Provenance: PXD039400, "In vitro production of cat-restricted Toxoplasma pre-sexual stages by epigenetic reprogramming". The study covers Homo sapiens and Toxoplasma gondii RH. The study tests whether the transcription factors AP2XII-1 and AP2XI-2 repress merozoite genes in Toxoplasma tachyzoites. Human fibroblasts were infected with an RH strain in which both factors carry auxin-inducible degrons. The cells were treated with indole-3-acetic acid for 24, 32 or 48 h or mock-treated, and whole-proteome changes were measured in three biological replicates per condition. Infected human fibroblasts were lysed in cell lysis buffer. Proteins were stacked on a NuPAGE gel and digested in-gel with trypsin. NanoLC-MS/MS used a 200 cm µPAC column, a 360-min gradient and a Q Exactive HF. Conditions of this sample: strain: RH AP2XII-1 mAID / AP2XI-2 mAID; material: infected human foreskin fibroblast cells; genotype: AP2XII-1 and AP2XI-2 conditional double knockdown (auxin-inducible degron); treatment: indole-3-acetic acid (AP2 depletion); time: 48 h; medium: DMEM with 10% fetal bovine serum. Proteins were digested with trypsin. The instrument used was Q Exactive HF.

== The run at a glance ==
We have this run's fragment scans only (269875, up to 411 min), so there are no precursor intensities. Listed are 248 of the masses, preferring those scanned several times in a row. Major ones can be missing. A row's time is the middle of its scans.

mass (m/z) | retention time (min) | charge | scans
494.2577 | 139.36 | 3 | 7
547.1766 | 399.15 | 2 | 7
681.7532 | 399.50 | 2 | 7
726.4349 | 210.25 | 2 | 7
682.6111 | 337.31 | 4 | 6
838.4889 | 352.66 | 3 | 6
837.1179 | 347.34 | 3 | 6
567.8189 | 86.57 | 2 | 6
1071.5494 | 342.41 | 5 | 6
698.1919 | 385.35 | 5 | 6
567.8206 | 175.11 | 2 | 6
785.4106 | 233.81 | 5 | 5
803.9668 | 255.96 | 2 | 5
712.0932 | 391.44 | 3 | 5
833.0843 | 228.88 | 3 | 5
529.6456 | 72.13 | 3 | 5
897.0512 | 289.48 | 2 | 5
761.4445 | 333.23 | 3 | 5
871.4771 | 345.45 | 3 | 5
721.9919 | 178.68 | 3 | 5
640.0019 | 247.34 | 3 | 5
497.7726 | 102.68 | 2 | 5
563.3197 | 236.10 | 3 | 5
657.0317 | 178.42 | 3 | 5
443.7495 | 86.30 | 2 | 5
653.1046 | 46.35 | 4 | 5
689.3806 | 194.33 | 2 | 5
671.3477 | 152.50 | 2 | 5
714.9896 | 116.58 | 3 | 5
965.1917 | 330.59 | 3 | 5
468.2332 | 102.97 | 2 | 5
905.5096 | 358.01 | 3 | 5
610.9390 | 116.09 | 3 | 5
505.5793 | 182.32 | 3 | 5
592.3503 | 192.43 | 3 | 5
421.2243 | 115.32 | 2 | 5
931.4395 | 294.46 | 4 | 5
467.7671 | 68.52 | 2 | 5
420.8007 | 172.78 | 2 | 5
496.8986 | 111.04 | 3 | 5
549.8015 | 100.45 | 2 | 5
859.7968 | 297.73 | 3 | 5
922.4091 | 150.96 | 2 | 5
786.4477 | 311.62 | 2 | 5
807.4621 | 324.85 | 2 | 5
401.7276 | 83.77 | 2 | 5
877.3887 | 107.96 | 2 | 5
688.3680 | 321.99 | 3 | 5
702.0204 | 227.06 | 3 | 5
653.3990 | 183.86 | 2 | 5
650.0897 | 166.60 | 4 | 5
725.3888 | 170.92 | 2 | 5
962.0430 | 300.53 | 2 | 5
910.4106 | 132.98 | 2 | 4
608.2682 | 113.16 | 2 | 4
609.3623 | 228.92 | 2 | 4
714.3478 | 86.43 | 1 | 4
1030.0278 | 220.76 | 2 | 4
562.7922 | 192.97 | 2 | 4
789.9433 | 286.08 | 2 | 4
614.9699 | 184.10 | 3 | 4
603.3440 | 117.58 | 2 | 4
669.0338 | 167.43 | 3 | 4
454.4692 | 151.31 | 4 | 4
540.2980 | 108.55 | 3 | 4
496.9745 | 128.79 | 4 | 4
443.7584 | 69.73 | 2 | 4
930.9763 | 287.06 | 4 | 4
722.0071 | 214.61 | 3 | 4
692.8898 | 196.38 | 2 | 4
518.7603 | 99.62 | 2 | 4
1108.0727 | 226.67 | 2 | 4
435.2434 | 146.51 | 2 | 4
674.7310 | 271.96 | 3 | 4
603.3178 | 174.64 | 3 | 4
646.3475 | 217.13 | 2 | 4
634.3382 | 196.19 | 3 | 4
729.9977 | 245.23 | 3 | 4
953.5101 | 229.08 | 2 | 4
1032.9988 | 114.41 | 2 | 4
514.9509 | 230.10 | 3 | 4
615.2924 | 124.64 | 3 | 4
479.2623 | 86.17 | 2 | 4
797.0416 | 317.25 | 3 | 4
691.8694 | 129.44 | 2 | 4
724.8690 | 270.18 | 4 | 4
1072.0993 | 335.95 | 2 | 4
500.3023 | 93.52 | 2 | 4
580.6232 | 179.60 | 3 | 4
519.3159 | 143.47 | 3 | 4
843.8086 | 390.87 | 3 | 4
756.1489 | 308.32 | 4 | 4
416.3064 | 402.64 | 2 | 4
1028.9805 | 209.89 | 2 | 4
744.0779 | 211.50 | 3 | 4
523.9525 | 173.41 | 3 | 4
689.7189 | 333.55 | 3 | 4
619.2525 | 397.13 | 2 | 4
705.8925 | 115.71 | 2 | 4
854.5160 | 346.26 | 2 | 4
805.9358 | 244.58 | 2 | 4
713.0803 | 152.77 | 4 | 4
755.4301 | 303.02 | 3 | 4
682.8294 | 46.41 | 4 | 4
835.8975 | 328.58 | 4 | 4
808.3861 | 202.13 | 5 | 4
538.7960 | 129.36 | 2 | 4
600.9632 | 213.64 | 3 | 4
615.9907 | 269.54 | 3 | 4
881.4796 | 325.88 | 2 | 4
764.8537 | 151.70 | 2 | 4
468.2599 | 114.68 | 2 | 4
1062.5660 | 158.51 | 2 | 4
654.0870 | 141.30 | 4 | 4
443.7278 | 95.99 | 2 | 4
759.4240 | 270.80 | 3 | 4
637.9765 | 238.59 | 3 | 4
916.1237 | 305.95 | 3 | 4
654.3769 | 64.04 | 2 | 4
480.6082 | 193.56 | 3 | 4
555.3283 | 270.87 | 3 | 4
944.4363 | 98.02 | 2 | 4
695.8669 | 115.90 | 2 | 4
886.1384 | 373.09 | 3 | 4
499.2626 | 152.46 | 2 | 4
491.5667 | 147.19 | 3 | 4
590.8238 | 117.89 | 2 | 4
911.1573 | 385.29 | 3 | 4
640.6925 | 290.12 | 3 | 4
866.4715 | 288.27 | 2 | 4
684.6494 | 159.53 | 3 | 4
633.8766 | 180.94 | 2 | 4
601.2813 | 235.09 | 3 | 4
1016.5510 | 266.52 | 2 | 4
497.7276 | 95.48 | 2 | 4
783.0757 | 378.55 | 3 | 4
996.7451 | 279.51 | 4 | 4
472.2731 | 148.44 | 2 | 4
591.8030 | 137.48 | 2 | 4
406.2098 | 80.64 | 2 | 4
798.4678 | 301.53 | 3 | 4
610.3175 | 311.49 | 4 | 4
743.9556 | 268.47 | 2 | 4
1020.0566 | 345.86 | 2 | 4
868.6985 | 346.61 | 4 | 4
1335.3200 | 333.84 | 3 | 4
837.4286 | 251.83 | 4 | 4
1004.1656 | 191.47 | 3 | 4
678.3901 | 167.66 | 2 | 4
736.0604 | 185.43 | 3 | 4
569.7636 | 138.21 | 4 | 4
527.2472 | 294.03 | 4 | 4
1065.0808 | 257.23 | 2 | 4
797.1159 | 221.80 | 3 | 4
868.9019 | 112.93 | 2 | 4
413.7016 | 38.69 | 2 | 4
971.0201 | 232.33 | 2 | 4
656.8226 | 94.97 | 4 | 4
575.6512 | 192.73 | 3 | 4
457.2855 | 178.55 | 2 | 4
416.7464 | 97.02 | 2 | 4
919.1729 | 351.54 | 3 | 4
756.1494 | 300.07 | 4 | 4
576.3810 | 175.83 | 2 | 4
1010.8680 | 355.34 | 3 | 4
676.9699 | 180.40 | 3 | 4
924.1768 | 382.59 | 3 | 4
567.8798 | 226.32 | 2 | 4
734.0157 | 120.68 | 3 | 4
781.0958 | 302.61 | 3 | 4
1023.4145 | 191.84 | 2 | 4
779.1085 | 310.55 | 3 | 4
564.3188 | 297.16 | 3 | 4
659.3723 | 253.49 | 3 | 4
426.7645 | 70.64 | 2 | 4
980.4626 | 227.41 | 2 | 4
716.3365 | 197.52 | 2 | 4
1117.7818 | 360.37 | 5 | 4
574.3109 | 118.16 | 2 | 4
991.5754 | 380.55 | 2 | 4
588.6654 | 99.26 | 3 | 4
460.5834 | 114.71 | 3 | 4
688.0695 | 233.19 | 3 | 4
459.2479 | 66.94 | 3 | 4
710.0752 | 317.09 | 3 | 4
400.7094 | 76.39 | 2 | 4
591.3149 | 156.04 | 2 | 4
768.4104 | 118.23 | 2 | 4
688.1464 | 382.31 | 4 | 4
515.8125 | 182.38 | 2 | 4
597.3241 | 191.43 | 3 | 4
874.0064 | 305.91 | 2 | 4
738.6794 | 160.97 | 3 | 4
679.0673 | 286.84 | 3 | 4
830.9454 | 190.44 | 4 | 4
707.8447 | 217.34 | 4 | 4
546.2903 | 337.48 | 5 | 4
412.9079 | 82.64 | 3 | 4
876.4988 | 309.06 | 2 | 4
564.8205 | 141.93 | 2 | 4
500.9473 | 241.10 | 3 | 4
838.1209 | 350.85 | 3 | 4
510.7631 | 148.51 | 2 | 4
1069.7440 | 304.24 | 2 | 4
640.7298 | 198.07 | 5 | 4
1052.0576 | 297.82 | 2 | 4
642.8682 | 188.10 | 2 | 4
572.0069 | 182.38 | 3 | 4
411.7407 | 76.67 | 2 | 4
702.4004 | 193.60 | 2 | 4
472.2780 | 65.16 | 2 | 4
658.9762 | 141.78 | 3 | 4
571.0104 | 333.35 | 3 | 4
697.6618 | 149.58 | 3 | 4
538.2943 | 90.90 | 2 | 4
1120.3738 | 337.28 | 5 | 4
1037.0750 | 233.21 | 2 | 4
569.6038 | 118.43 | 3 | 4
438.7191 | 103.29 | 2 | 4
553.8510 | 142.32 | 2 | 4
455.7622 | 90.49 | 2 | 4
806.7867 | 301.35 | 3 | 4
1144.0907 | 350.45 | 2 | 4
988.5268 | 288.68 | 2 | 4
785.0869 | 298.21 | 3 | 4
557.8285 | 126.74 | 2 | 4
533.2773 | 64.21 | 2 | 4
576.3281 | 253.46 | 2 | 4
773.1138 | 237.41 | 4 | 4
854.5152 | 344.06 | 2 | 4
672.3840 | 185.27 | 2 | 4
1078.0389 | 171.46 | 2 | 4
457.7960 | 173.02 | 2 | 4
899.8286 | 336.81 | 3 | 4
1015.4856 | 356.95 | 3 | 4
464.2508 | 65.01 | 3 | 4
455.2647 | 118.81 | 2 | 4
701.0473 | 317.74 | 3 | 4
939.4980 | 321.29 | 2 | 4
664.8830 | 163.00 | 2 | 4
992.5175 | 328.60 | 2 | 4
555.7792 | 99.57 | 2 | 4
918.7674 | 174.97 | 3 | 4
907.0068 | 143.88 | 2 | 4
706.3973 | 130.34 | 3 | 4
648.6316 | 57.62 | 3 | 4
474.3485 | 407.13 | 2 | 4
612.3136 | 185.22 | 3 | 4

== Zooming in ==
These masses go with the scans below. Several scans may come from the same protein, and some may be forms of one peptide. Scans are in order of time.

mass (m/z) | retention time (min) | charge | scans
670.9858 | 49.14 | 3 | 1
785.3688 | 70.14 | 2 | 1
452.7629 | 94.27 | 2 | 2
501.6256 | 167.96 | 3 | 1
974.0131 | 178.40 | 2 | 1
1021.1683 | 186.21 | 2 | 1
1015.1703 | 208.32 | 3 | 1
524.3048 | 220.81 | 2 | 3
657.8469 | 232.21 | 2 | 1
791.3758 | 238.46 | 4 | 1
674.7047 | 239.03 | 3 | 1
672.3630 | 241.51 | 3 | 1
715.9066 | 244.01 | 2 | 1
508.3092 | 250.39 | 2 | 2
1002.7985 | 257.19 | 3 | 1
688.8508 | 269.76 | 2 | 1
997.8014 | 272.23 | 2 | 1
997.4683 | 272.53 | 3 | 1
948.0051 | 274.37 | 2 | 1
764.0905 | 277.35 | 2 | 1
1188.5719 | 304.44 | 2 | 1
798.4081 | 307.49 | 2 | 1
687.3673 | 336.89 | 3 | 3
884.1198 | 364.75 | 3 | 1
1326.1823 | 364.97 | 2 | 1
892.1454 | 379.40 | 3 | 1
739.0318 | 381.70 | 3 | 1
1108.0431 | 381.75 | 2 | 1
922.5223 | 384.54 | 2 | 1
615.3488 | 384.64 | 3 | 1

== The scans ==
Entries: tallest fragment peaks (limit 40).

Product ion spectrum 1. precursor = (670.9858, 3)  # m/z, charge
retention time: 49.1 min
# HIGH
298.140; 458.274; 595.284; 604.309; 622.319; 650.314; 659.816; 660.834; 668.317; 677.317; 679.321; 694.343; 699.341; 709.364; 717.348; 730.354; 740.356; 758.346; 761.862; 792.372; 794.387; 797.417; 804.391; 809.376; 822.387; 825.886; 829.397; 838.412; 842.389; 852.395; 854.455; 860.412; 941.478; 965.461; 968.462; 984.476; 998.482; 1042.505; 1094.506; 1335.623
What each peak is: none made
Putative IDs: none found

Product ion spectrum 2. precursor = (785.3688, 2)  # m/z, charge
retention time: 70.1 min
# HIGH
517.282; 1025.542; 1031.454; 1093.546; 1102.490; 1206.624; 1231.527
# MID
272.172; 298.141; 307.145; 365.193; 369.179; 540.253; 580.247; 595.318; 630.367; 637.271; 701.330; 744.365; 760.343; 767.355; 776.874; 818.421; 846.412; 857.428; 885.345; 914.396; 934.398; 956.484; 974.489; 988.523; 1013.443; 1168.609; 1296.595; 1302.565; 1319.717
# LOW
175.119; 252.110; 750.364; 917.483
What each peak is: int PAE at 298.141, int APAE at 369.179, y4 at 540.253, y6 at 760.343, y8 at 934.398, y9-H2O at 1013.443, y9 at 1031.454, y10 at 1102.490, y11 at 1231.527, y12 at 1302.565
Putative IDs:
1. VAPAEAPSSGYMFDK (0.99)
From: Poly [ADP-ribose] polymerase (BN1205_018125, A0A125YPM3, Toxoplasma gondii)

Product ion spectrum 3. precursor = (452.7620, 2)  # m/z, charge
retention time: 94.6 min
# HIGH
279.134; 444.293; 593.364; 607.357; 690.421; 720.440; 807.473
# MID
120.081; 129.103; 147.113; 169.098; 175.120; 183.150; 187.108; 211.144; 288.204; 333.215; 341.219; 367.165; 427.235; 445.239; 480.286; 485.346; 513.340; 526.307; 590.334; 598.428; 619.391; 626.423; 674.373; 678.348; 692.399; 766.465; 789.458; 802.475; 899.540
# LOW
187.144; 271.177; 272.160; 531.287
What each peak is: immonium F at 120.081, y1-H2O at 129.103, y1 at 147.113, a2 at 187.108, y3 at 333.215, y4 at 480.286, y5 at 593.364, y6 at 690.421
Putative IDs:
1. VDPLFSVK (0.99)
From: Poly [ADP-ribose] polymerase (BN1205_018125, A0A125YPM3, Toxoplasma gondii)

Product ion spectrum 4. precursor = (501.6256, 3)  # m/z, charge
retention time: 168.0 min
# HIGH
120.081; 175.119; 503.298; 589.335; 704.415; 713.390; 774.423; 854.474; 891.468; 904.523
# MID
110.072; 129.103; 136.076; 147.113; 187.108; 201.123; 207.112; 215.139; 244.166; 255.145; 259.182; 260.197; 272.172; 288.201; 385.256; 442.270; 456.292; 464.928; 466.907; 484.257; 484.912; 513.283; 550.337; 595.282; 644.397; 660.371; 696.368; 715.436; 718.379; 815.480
What each peak is: immonium F at 120.081, y1-H2O at 129.103, y1 at 147.113, y2 at 244.166, b4 at 442.270, b5 at 589.335, y6 at 644.397, b6 at 660.371, y7 at 715.436
Putative IDs:
1. KAELFAQASSLLPK (0.99)
From: Poly [ADP-ribose] polymerase (BN1205_018125, A0A125YPM3, Toxoplasma gondii)

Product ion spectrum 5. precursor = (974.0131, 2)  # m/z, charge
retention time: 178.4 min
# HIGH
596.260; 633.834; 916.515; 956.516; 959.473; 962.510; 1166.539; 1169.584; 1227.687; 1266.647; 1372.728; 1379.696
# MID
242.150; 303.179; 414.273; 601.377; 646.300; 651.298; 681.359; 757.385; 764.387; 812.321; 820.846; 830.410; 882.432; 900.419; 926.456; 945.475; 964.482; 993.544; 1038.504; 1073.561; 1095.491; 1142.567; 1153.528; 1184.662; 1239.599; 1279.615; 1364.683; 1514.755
What each peak is: y13²⁺ at 633.834, b8 at 681.359, y13 at 1266.647
Putative IDs:
1. VPAGSATPQGEGGKGPRGAPR (0.35)
2. other (0.65)
From: Pumilio-family RNA binding repeat domain-containing protein (BN1205_009770, B9QI26, Toxoplasma gondii), if the peptide is right

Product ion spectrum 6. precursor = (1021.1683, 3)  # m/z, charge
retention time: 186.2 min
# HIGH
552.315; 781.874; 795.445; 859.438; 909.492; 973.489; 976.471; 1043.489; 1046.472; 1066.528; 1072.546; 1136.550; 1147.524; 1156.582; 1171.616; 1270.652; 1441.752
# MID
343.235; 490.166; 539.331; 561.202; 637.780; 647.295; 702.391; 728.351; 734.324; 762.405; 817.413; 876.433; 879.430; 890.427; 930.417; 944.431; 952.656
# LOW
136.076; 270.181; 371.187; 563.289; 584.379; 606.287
What each peak is: immonium Y at 136.076, y6 at 762.405, b15²⁺ at 781.874, y7-CH4SO at 795.445, y7 at 859.438, y8-CH4SO at 909.492, b10 at 930.417, y8 at 973.489, b11 at 1043.489, y9-CH4SO at 1072.546, y9 at 1136.550, b12 at 1156.582, y10-CH4SO at 1171.616
Putative IDs:
1. KDEAAGTDAALLYNEYVVYNPNQVVM(+15.99)R at M+2 (0.90)
From: Poly [ADP-ribose] polymerase (BN1205_018125, A0A125YPM3, Toxoplasma gondii)

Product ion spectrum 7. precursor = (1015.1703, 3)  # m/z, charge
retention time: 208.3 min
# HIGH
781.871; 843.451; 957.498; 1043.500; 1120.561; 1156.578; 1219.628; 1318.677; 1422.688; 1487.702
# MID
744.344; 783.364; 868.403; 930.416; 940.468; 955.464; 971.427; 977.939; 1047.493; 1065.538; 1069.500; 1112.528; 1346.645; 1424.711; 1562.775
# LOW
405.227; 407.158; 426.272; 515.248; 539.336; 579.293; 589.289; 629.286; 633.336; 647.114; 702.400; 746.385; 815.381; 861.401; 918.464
What each peak is: y3 at 405.227, int YNE at 407.158, b5 at 515.248, y6 at 746.385, b15²⁺ at 781.871, y7 at 843.451, b10 at 930.416, y8-NH3 at 940.468, y8 at 957.498, b11 at 1043.500, y9 at 1120.561, b12 at 1156.578, y10 at 1219.628, y11 at 1318.677
Putative IDs:
1. KDEAAGTDAALLYNEYVVYNPNQVVMR (0.90)
From: Poly [ADP-ribose] polymerase (BN1205_018125, A0A125YPM3, Toxoplasma gondii)

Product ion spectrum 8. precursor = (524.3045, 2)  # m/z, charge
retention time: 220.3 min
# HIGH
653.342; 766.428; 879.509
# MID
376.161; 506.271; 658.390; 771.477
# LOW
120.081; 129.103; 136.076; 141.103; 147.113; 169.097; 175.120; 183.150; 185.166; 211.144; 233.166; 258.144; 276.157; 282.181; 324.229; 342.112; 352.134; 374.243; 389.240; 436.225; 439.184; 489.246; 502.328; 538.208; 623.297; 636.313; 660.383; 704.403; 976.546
What each peak is: immonium F at 120.081, a2 at 141.103, b2 at 169.097, y1 at 175.120, int PL-CO at 183.150, int PL at 211.144, b3 at 282.181, int PLL at 324.229, int LLF at 374.243, y2-NH3 at 376.161, y3-NH3 at 489.246, y3 at 506.271, y4-NH3 at 636.313, y4 at 653.342, y5 at 766.428, y6 at 879.509
Putative IDs:
1. APLLFLW(+31.99)R (0.90)
From: lipoate--protein ligase (BN1205_019270, V4ZW02, Toxoplasma gondii)

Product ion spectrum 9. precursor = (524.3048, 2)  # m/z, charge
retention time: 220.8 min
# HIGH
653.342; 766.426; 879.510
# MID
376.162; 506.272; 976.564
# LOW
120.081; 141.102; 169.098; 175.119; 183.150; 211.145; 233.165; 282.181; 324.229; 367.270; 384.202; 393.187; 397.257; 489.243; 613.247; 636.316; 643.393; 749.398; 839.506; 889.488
Same precursor as scan 8. Shared peaks include scan 8's b2, b3, y1, y3, y4, y5 and y6.
What each peak is: immonium F at 120.081, a2 at 141.102, b2 at 169.098, y1 at 175.119, int PL-CO at 183.150, int PL at 211.145, b3 at 282.181, int PLL at 324.229, y2-NH3 at 376.162, y2 at 393.187, y3-NH3 at 489.243, y3 at 506.272, y4-NH3 at 636.316, y4 at 653.342, y5-NH3 at 749.398, y5 at 766.426, y6 at 879.510, y7 at 976.564
Putative IDs:
1. APLLFLW(+31.99)R (0.90)
From: lipoate--protein ligase (BN1205_019270, V4ZW02, Toxoplasma gondii)

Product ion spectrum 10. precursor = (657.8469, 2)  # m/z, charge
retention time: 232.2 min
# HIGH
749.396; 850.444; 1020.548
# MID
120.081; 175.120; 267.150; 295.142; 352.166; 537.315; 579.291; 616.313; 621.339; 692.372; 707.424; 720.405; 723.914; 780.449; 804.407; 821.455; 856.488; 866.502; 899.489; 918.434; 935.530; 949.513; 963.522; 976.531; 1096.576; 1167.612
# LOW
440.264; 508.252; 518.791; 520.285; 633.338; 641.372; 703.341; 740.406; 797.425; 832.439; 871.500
What each peak is: immonium F at 120.081, y1 at 175.120, a2 at 267.150, b2 at 295.142, b3 at 352.166, y4 at 508.252, y5 at 579.291, y6 at 692.372, y7 at 749.396, y8-H2O at 832.439, y8 at 850.444, y9 at 963.522, y10 at 1020.548, y11 at 1167.612
Putative IDs:
1. FFGLTGIAFADR (0.99)
From: Poly [ADP-ribose] polymerase (BN1205_018125, A0A125YPM3, Toxoplasma gondii)

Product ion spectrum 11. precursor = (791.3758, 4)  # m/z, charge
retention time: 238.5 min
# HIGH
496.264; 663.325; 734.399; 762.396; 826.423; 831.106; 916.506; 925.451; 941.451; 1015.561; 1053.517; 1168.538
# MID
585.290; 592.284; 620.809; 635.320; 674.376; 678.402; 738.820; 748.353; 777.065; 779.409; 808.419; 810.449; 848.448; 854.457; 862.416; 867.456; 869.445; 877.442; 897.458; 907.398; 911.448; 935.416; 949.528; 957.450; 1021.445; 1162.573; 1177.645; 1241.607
What each peak is: b6 at 592.284, b7 at 663.325, a8 at 734.399, b8 at 762.396, y7 at 826.423, a9 at 897.458, b9 at 925.451, y8 at 941.451, b10 at 1053.517, b11 at 1168.538
Putative IDs:
1. RYTGGGAVYQDLGNTC(+57.02)FTFLDPLAM(+15.99)HNK (0.90)
From: lipoate--protein ligase (BN1205_019270, V4ZW02, Toxoplasma gondii)

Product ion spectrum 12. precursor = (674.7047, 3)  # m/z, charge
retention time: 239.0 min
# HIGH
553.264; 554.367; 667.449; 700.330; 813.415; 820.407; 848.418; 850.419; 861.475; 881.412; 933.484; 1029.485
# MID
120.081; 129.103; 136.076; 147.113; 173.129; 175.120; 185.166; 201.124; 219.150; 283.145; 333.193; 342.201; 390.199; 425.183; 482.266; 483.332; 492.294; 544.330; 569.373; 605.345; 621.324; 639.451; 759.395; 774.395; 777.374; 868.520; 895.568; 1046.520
What each peak is: immonium F at 120.081, y1-H2O at 129.103, immonium Y at 136.076, y1 at 147.113, int ILD at 342.201, y3 at 390.199, int FYN at 425.183, b4 at 483.332, y4 at 553.264, b5 at 554.367, b11²⁺ at 605.345, b6 at 667.449, y5 at 700.330, y6 at 813.415, b8 at 895.568
Putative IDs:
1. KQLLAILDANEIFYNEK (0.99)
From: Poly [ADP-ribose] polymerase (BN1205_018125, A0A125YPM3, Toxoplasma gondii)

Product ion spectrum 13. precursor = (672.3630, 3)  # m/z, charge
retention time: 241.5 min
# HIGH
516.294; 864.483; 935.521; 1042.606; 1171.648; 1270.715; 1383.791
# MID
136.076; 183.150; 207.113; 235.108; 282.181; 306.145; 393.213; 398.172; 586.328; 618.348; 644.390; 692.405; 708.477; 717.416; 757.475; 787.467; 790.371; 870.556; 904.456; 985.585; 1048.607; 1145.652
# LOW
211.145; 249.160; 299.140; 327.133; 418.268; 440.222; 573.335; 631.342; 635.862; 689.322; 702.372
What each peak is: immonium Y at 136.076, a2 at 207.113, b2 at 235.108, int YY-CO at 299.140, b3 at 306.145, int YY at 327.133, int AYY at 398.172, int YYL at 440.222, y4 at 516.294, y10²⁺ at 586.328, y11²⁺ at 635.862, y5 at 644.390, y12²⁺ at 692.405, y6 at 757.475, y7 at 870.556, y8 at 985.585, y9 at 1042.606, y10 at 1171.648, y11 at 1270.715, y12 at 1383.791
Putative IDs:
1. YAAYYLVEGDLLKPFPR (0.99)
From: Poly [ADP-ribose] polymerase (BN1205_018125, A0A125YPM3, Toxoplasma gondii)

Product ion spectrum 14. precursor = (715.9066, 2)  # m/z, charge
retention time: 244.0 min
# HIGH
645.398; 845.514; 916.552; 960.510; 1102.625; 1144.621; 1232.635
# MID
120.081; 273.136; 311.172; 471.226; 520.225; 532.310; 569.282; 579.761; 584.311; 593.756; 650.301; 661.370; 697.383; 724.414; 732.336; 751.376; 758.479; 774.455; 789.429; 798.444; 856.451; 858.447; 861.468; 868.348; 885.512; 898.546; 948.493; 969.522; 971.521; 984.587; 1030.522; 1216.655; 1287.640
What each peak is: b3-H2O at 311.172, y5 at 532.310, b5-NH3 at 569.282, y6 at 645.398, y7 at 758.479, y8 at 845.514, y9-H2O at 898.546, y9 at 916.552, b9-NH3 at 969.522, y10 at 1102.625, y11 at 1216.655
Putative IDs:
1. LTNWASILSQGLK (0.99)
From: Poly [ADP-ribose] polymerase (BN1205_018125, A0A125YPM3, Toxoplasma gondii)

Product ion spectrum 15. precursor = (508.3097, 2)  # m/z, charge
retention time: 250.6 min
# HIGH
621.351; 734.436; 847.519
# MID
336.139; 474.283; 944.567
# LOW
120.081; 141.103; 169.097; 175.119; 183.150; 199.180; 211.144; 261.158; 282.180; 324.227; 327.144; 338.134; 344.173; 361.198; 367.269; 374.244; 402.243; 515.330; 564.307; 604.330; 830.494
Compared with scan 8, the neutral mass is about 31.99 Da lighter. The peaks in common include that scan's b2, b3 and y1. Moved by the same mass: scan 8's y3 to 474.283, y4 to 621.351, y5 to 734.436, y6 to 847.519.
What each peak is: immonium F at 120.081, a2 at 141.103, b2 at 169.097, y1 at 175.119, int PL-CO at 183.150, int PL at 211.144, int LF at 261.158, b3 at 282.180, int PLL at 324.227, y2-NH3 at 344.173, y2 at 361.198, int LLF at 374.244, y3 at 474.283, y4-NH3 at 604.330, y4 at 621.351, y5 at 734.436, y6-NH3 at 830.494, y6 at 847.519, y7 at 944.567
Putative IDs:
1. APLLFLWR (0.99)
From: lipoate--protein ligase (BN1205_019270, V4ZW02, Toxoplasma gondii)

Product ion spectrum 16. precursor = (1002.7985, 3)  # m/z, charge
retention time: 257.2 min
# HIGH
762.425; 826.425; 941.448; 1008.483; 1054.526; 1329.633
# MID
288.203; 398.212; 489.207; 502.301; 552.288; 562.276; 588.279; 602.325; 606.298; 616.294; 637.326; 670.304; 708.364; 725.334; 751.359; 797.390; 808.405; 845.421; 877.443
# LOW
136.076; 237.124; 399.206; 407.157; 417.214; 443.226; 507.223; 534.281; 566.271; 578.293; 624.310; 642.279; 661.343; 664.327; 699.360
Relative to scan 11, the neutral mass is about 156.10 Da lighter. Shared peaks include scan 11's y7 and y8. Moved by the same mass: scan 11's b7 to 507.223 (b6 here), b8 to 606.298 (b7 here).
What each peak is: immonium Y at 136.076, a2 at 237.124, y3 at 398.212, int YQD at 407.157, b6-H2O at 489.207, b6 at 507.223, y5-CH4SO at 552.288, a7 at 578.293, b7-H2O at 588.279, b7 at 606.298, y5 at 616.294, y7-CH4SO at 762.425, y7 at 826.425, y8 at 941.448, y9 at 1054.526
Putative IDs:
1. YTGGGAVYQDLGNTC(+57.02)FTFLDPLAM(+15.99)HNK (0.90)
From: lipoate--protein ligase (BN1205_019270, V4ZW02, Toxoplasma gondii)

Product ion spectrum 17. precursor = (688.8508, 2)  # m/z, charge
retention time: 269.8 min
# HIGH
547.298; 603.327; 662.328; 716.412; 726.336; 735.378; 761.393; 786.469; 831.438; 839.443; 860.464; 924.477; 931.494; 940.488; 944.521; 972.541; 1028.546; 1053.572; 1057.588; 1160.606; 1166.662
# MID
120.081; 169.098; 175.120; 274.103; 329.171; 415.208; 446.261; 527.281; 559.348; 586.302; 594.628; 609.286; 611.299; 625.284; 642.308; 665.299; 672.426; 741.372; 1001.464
What each peak is: b3 at 274.103, y4 at 446.261, y5 at 559.348, y6 at 672.426, y7 at 786.469, y8 at 972.541, y10 at 1160.606
Putative IDs:
1. SEGMWNLIDALK (0.99)
From: Poly [ADP-ribose] polymerase (BN1205_018125, A0A125YPM3, Toxoplasma gondii)

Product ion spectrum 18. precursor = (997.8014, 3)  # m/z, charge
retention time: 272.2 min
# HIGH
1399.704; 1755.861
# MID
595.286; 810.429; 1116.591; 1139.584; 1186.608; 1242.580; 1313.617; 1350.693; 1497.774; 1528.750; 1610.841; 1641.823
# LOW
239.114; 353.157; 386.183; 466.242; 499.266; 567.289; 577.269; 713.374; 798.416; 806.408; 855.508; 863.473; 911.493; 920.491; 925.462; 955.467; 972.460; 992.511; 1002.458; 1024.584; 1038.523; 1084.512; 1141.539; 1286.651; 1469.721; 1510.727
What each peak is: y6 at 713.374, y7 at 810.429, y8 at 925.462, y9 at 1038.523, y21²⁺ at 1242.580, y11 at 1286.651
Putative IDs:
1. YTGGGAVYQDLGNTC(+57.02)FTFLDPLAMHNK at M+1 (0.60)
2. other (0.40)
From: lipoate--protein ligase (BN1205_019270, V4ZW02, Toxoplasma gondii), if the peptide is right

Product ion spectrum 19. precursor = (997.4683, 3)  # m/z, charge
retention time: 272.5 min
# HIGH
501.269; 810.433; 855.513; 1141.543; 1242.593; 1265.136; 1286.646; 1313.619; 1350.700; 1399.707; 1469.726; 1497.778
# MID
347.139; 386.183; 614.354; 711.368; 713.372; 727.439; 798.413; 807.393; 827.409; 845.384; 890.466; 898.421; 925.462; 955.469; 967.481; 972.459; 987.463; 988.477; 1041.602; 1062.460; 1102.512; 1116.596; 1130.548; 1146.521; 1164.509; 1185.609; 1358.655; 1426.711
What each peak is: y6 at 713.372, y7 at 810.433, y8 at 925.462, y19-H2O²⁺ at 1102.512, b12-H2O at 1164.509, y10 at 1185.609, y21²⁺ at 1242.593, y11 at 1286.646
Putative IDs:
1. YTGGGAVYQDLGNTC(+57.02)FTFLDPLAMHNK (0.60)
2. other (0.40)
From: lipoate--protein ligase (BN1205_019270, V4ZW02, Toxoplasma gondii), if the peptide is right

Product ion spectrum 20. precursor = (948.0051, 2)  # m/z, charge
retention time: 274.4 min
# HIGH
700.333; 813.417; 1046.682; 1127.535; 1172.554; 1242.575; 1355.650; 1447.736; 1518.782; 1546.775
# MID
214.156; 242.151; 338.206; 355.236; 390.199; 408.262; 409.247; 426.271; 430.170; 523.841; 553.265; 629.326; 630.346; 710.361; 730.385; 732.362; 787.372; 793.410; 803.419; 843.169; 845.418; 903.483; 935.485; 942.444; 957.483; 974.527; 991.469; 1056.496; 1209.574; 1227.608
What each peak is: a2 at 214.156, b2 at 242.151, b3-NH3 at 338.206, b3 at 355.236, y3 at 390.199, b4-H2O at 408.262, b4-NH3 at 409.247, b4 at 426.271, y4 at 553.265, y5 at 700.333, y6 at 813.417, y8 at 1056.496, y9 at 1127.535, y10 at 1242.575, y11 at 1355.650
Putative IDs:
1. QLLAILDANEIFYNEK at M+1 (0.99)
From: Poly [ADP-ribose] polymerase (BN1205_018125, A0A125YPM3, Toxoplasma gondii)

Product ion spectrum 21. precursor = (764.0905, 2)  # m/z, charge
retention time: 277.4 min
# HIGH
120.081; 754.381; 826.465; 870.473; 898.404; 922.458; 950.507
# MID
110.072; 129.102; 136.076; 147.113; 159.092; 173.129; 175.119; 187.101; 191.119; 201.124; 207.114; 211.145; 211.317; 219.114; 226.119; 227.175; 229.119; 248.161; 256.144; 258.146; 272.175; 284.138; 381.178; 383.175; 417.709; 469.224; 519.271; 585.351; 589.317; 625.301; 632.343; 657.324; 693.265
What each peak is: none made
Putative IDs: unknown

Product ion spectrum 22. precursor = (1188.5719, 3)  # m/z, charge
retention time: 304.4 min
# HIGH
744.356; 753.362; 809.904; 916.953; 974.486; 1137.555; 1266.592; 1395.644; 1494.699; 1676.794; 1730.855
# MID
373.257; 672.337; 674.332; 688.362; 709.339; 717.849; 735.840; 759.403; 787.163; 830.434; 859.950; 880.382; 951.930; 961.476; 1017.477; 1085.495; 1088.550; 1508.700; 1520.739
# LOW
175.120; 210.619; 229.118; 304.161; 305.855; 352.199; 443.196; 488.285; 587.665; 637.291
What each peak is: y1 at 175.120, int VE at 229.118, b3 at 352.199, y3 at 373.257, y4 at 488.285, b12²⁺ at 674.332, y6 at 688.362, b13-NH3²⁺ at 709.339, b13²⁺ at 717.849, b14-H2O²⁺ at 744.356, b14²⁺ at 753.362, y7 at 759.403, b15²⁺ at 809.904, y8 at 830.434, b17²⁺ at 916.953, y10 at 974.486, y11 at 1137.555, y12 at 1266.592, y13 at 1395.644, y14 at 1494.699
Putative IDs:
1. TLHAGITHENLC(+57.02)SAIVDSFVEEYGSAAAEDVVR at M+3 (0.99)
From: lipoate--protein ligase (BN1205_019270, V4ZW02, Toxoplasma gondii)

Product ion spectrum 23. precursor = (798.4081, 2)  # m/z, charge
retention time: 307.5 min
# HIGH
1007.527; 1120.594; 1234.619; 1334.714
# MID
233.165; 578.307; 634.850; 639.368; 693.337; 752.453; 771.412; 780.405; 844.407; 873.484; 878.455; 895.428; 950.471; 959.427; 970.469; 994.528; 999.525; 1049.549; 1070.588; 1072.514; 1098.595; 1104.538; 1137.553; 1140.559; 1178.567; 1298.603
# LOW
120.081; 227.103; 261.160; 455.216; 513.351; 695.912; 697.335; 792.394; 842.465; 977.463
What each peak is: immonium F at 120.081, y5 at 697.335, y6-CH4SO at 780.405, y6 at 844.407, y7-CH4SO at 895.428, y7 at 959.427, y8 at 1072.514, y9-CH4SO at 1137.553, y10 at 1298.603
Putative IDs:
1. ALIPELDFFIDM(+15.99)R (0.70)
2. other (0.30)
From: Stress responsive a/b barrel domain-containing protein (BN1205_053260, B9PYW6, Toxoplasma gondii), if the peptide is right

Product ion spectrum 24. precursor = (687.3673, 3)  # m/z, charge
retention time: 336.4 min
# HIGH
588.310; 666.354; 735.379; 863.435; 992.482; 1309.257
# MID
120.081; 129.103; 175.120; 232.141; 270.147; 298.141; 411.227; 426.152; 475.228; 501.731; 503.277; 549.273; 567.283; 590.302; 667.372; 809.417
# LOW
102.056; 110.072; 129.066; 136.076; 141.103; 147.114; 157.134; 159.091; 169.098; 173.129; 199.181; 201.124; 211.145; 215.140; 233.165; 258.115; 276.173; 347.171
What each peak is: immonium E at 102.056, immonium F at 120.081, int PA-CO at 141.103, int PA at 169.098, y1 at 175.120, y2 at 232.141, int PAT at 270.147, b2 at 276.173, int PAE at 298.141, y3 at 347.171, int PAEL at 411.227, y4 at 475.228, int PATPAE at 567.283, y5 at 588.310, y6 at 735.379, y7 at 863.435, y8 at 992.482
Putative IDs:
1. FKPATPAELLEQFIQDGR (0.99)
From: Stress responsive a/b barrel domain-containing protein (BN1205_053260, B9PYW6, Toxoplasma gondii)

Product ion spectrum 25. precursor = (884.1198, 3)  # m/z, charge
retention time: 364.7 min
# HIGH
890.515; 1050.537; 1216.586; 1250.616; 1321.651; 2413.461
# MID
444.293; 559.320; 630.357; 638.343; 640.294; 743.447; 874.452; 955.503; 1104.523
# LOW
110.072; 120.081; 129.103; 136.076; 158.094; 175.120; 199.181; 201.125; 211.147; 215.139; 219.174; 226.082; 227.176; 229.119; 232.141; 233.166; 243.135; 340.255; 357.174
What each peak is: immonium F at 120.081, y1-NH3 at 158.094, y1 at 175.120, a2 at 199.181, int LS at 201.125, b2 at 227.176, int DI at 229.119, y2 at 232.141, y4 at 444.293, y5 at 559.320, y6 at 630.357, y7 at 743.447, b9 at 874.452, y8 at 890.515, b10-H2O at 955.503, y9 at 1050.537, b12 at 1216.586, y11 at 1250.616, y12 at 1321.651
Putative IDs:
1. ILSSASSDIVENLAAEC(+57.02)FLADVLGR (0.99)
From: lipoate--protein ligase (BN1205_019270, V4ZW02, Toxoplasma gondii)

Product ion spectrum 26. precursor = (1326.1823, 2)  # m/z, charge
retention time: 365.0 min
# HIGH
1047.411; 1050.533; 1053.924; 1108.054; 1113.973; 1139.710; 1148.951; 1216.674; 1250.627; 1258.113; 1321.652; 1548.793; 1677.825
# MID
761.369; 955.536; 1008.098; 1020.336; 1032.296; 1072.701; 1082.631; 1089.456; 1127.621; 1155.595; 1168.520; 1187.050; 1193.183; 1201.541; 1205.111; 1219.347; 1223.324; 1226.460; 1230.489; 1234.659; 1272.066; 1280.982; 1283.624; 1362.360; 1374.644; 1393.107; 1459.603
What each peak is: b8 at 761.369, y9 at 1050.533, y11 at 1250.627, y12 at 1321.652, y14 at 1548.793, y15 at 1677.825
Putative IDs:
1. ILSSASSDIVENLAAEC(+57.02)FLADVLGR at M+1 (0.90)
From: lipoate--protein ligase (BN1205_019270, V4ZW02, Toxoplasma gondii)

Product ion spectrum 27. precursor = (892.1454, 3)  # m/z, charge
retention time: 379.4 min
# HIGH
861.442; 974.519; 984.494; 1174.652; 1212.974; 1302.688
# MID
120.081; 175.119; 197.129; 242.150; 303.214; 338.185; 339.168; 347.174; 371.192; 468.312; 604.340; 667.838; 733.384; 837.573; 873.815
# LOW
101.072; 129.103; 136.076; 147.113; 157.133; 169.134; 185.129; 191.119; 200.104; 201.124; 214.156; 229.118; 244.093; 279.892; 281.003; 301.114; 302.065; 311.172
What each peak is: a1 at 101.072, immonium Y at 136.076, int AI-CO at 157.133, y1 at 175.119, int AI at 185.129, int SL at 201.124, a2 at 214.156, b2 at 242.150, int NE at 244.093, int NEG at 301.114, y2 at 303.214, b3-H2O at 338.185, b3-NH3 at 339.168, int LQE at 371.192, y5 at 604.340, y6 at 733.384, y7 at 861.442, y8 at 974.519, y10 at 1174.652, y11 at 1302.688
Putative IDs:
1. QLNEGYAILQELQSLLQETAEKR (0.90)
From: Poly [ADP-ribose] polymerase (BN1205_018125, A0A125YPM3, Toxoplasma gondii)

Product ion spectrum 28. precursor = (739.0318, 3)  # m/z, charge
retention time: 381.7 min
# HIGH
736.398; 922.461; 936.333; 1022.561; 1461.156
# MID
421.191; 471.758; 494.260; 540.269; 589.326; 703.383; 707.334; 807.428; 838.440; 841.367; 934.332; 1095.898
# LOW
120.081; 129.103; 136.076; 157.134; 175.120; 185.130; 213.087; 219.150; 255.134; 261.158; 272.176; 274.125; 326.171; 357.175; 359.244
What each peak is: immonium F at 120.081, int AI-CO at 157.134, y1 at 175.120, int AI at 185.130, int PD at 213.087, a2 at 219.150, int LF at 261.158, int PDL at 326.171, y3 at 359.244, int C(+57.02)LF at 421.191, int PDLVD at 540.269, y5 at 589.326, y6 at 736.398, y7 at 807.428, y8 at 922.461
Putative IDs:
1. VFSDC(+57.02)LFPDLVDAFTEAIR (0.90)
From: lipoate--protein ligase (BN1205_019270, V4ZW02, Toxoplasma gondii)

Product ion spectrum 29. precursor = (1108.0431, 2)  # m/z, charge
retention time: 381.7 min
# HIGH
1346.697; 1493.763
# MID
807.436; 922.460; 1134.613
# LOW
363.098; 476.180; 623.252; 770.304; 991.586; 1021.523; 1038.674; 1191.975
What each peak is: int SDC(+57.02) at 363.098, int SDC(+57.02)L at 476.180, y7 at 807.436, y8 at 922.460, y9 at 1021.523, y10 at 1134.613, y12 at 1346.697, y13 at 1493.763
Putative IDs:
1. VFSDC(+57.02)LFPDLVDAFTEAIR (0.90)
From: lipoate--protein ligase (BN1205_019270, V4ZW02, Toxoplasma gondii)

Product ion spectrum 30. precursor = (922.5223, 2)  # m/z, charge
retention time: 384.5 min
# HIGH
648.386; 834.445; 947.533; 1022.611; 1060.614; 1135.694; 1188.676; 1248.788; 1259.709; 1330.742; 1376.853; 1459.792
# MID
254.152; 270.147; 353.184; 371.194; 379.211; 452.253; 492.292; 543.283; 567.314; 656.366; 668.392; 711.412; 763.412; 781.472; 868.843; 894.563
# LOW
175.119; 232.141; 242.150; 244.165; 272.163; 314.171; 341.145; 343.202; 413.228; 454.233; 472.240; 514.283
What each peak is: y1 at 175.119, y2 at 232.141, int QI at 242.150, a3 at 244.165, b3-H2O at 254.152, b3 at 272.163, int ALE at 314.171, y3 at 379.211, y4 at 492.292, b5 at 514.283, b6-H2O at 567.314, y6 at 648.386, b7 at 656.366, y7 at 763.412, y8 at 834.445, y9 at 947.533, y10 at 1060.614, y11 at 1188.676, y12 at 1259.709, y13 at 1330.742, y14 at 1459.792
Putative IDs:
1. ISALEAAQIIADGVLFGR (0.99)
From: Poly [ADP-ribose] polymerase (BN1205_018125, A0A125YPM3, Toxoplasma gondii)

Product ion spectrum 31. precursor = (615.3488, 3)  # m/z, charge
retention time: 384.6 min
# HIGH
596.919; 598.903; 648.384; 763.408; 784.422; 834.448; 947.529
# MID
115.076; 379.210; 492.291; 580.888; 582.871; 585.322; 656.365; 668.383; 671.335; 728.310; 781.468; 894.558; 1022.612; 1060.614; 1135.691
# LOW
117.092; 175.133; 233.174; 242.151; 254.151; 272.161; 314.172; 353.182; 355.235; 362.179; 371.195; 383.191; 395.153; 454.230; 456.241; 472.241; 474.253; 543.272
The same neutral mass as scan 30, in a different charge state and at about the same time. Shared peaks include that scan's b7, y3, y4, y6, y7, y8, y9 and y10.
What each peak is: int QI at 242.151, b3-H2O at 254.151, b3 at 272.161, int ALE at 314.172, int QII at 355.235, y3-NH3 at 362.179, y3 at 379.210, y4 at 492.291, b6 at 585.322, y6 at 648.384, b7 at 656.365, y7 at 763.408, b8 at 784.422, y8 at 834.448, y9 at 947.529, y10 at 1060.614
Putative IDs:
1. ISALEAAQIIADGVLFGR (0.99)
From: Poly [ADP-ribose] polymerase (BN1205_018125, A0A125YPM3, Toxoplasma gondii)

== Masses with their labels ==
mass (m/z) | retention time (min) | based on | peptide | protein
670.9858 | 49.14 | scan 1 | not assigned | -
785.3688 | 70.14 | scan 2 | VAPAEAPSSGYMFDK | Poly [ADP-ribose] polymerase (A0A125YPM3)
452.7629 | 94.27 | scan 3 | VDPLFSVK | Poly [ADP-ribose] polymerase (A0A125YPM3)
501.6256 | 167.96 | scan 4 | KAELFAQASSLLPK | Poly [ADP-ribose] polymerase (A0A125YPM3)
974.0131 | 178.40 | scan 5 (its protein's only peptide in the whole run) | VPAGSATPQGEGGKGPRGAPR (only a guess) | Pumilio-family RNA binding repeat domain-containing protein (B9QI26), if the peptide is right (rests on one peptide)
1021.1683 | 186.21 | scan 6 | KDEAAGTDAALLYNEYVVYNPNQVVM(+15.99)R at M+2 | Poly [ADP-ribose] polymerase (A0A125YPM3)
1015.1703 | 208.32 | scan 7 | KDEAAGTDAALLYNEYVVYNPNQVVMR | Poly [ADP-ribose] polymerase (A0A125YPM3)
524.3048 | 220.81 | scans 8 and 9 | APLLFLW(+31.99)R | lipoate--protein ligase (V4ZW02)
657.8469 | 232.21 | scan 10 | FFGLTGIAFADR | Poly [ADP-ribose] polymerase (A0A125YPM3)
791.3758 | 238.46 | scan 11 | RYTGGGAVYQDLGNTC(+57.02)FTFLDPLAM(+15.99)HNK | lipoate--protein ligase (V4ZW02)
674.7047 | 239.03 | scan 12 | KQLLAILDANEIFYNEK | Poly [ADP-ribose] polymerase (A0A125YPM3)
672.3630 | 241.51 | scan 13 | YAAYYLVEGDLLKPFPR | Poly [ADP-ribose] polymerase (A0A125YPM3)
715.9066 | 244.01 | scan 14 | LTNWASILSQGLK | Poly [ADP-ribose] polymerase (A0A125YPM3)
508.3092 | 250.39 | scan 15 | APLLFLWR | lipoate--protein ligase (V4ZW02)
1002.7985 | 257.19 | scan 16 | YTGGGAVYQDLGNTC(+57.02)FTFLDPLAM(+15.99)HNK | lipoate--protein ligase (V4ZW02)
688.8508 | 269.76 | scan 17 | SEGMWNLIDALK | Poly [ADP-ribose] polymerase (A0A125YPM3)
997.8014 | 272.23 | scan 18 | YTGGGAVYQDLGNTC(+57.02)FTFLDPLAMHNK at M+1 (uncertain) | lipoate--protein ligase (V4ZW02), if the peptide is right
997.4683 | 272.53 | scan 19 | YTGGGAVYQDLGNTC(+57.02)FTFLDPLAMHNK (uncertain) | lipoate--protein ligase (V4ZW02), if the peptide is right
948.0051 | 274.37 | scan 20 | QLLAILDANEIFYNEK at M+1 | Poly [ADP-ribose] polymerase (A0A125YPM3)
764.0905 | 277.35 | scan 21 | not assigned | -
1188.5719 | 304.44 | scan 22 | TLHAGITHENLC(+57.02)SAIVDSFVEEYGSAAAEDVVR at M+3 | lipoate--protein ligase (V4ZW02)
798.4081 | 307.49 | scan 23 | ALIPELDFFIDM(+15.99)R (uncertain) | Stress responsive a/b barrel domain-containing protein (B9PYW6), if the peptide is right
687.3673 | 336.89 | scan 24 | FKPATPAELLEQFIQDGR | Stress responsive a/b barrel domain-containing protein (B9PYW6)
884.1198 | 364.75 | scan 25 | ILSSASSDIVENLAAEC(+57.02)FLADVLGR | lipoate--protein ligase (V4ZW02)
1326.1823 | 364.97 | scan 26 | ILSSASSDIVENLAAEC(+57.02)FLADVLGR at M+1 | lipoate--protein ligase (V4ZW02)
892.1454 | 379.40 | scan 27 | QLNEGYAILQELQSLLQETAEKR | Poly [ADP-ribose] polymerase (A0A125YPM3)
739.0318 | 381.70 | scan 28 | VFSDC(+57.02)LFPDLVDAFTEAIR | lipoate--protein ligase (V4ZW02)
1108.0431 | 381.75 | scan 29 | VFSDC(+57.02)LFPDLVDAFTEAIR | lipoate--protein ligase (V4ZW02)
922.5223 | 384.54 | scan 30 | ISALEAAQIIADGVLFGR | Poly [ADP-ribose] polymerase (A0A125YPM3)
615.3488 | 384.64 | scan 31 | ISALEAAQIIADGVLFGR | Poly [ADP-ribose] polymerase (A0A125YPM3)

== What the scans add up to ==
- Scans 2, 3, 4, 6, 7, 10, 12, 13, 14, 17, 20, 27, 30 and 31: 12 peptides of Poly [ADP-ribose] polymerase (BN1205_018125, A0A125YPM3, Toxoplasma gondii). These scans cover residues 110-121, 126-142, 144-161, 379-392, 401-417, 452-459, 539-550, 671-693, 839-866 and 968-994 of its 1012 residues.
- Scans 8, 9, 11, 15, 16, 22, 25, 26, 28 and 29: 6 peptides of lipoate--protein ligase (BN1205_019270, V4ZW02, Toxoplasma gondii). These scans cover residues 105-129, 156-163, 195-222, 312-344 and 416-434 of its 476 residues. Scans 18 and 19 may belong here too.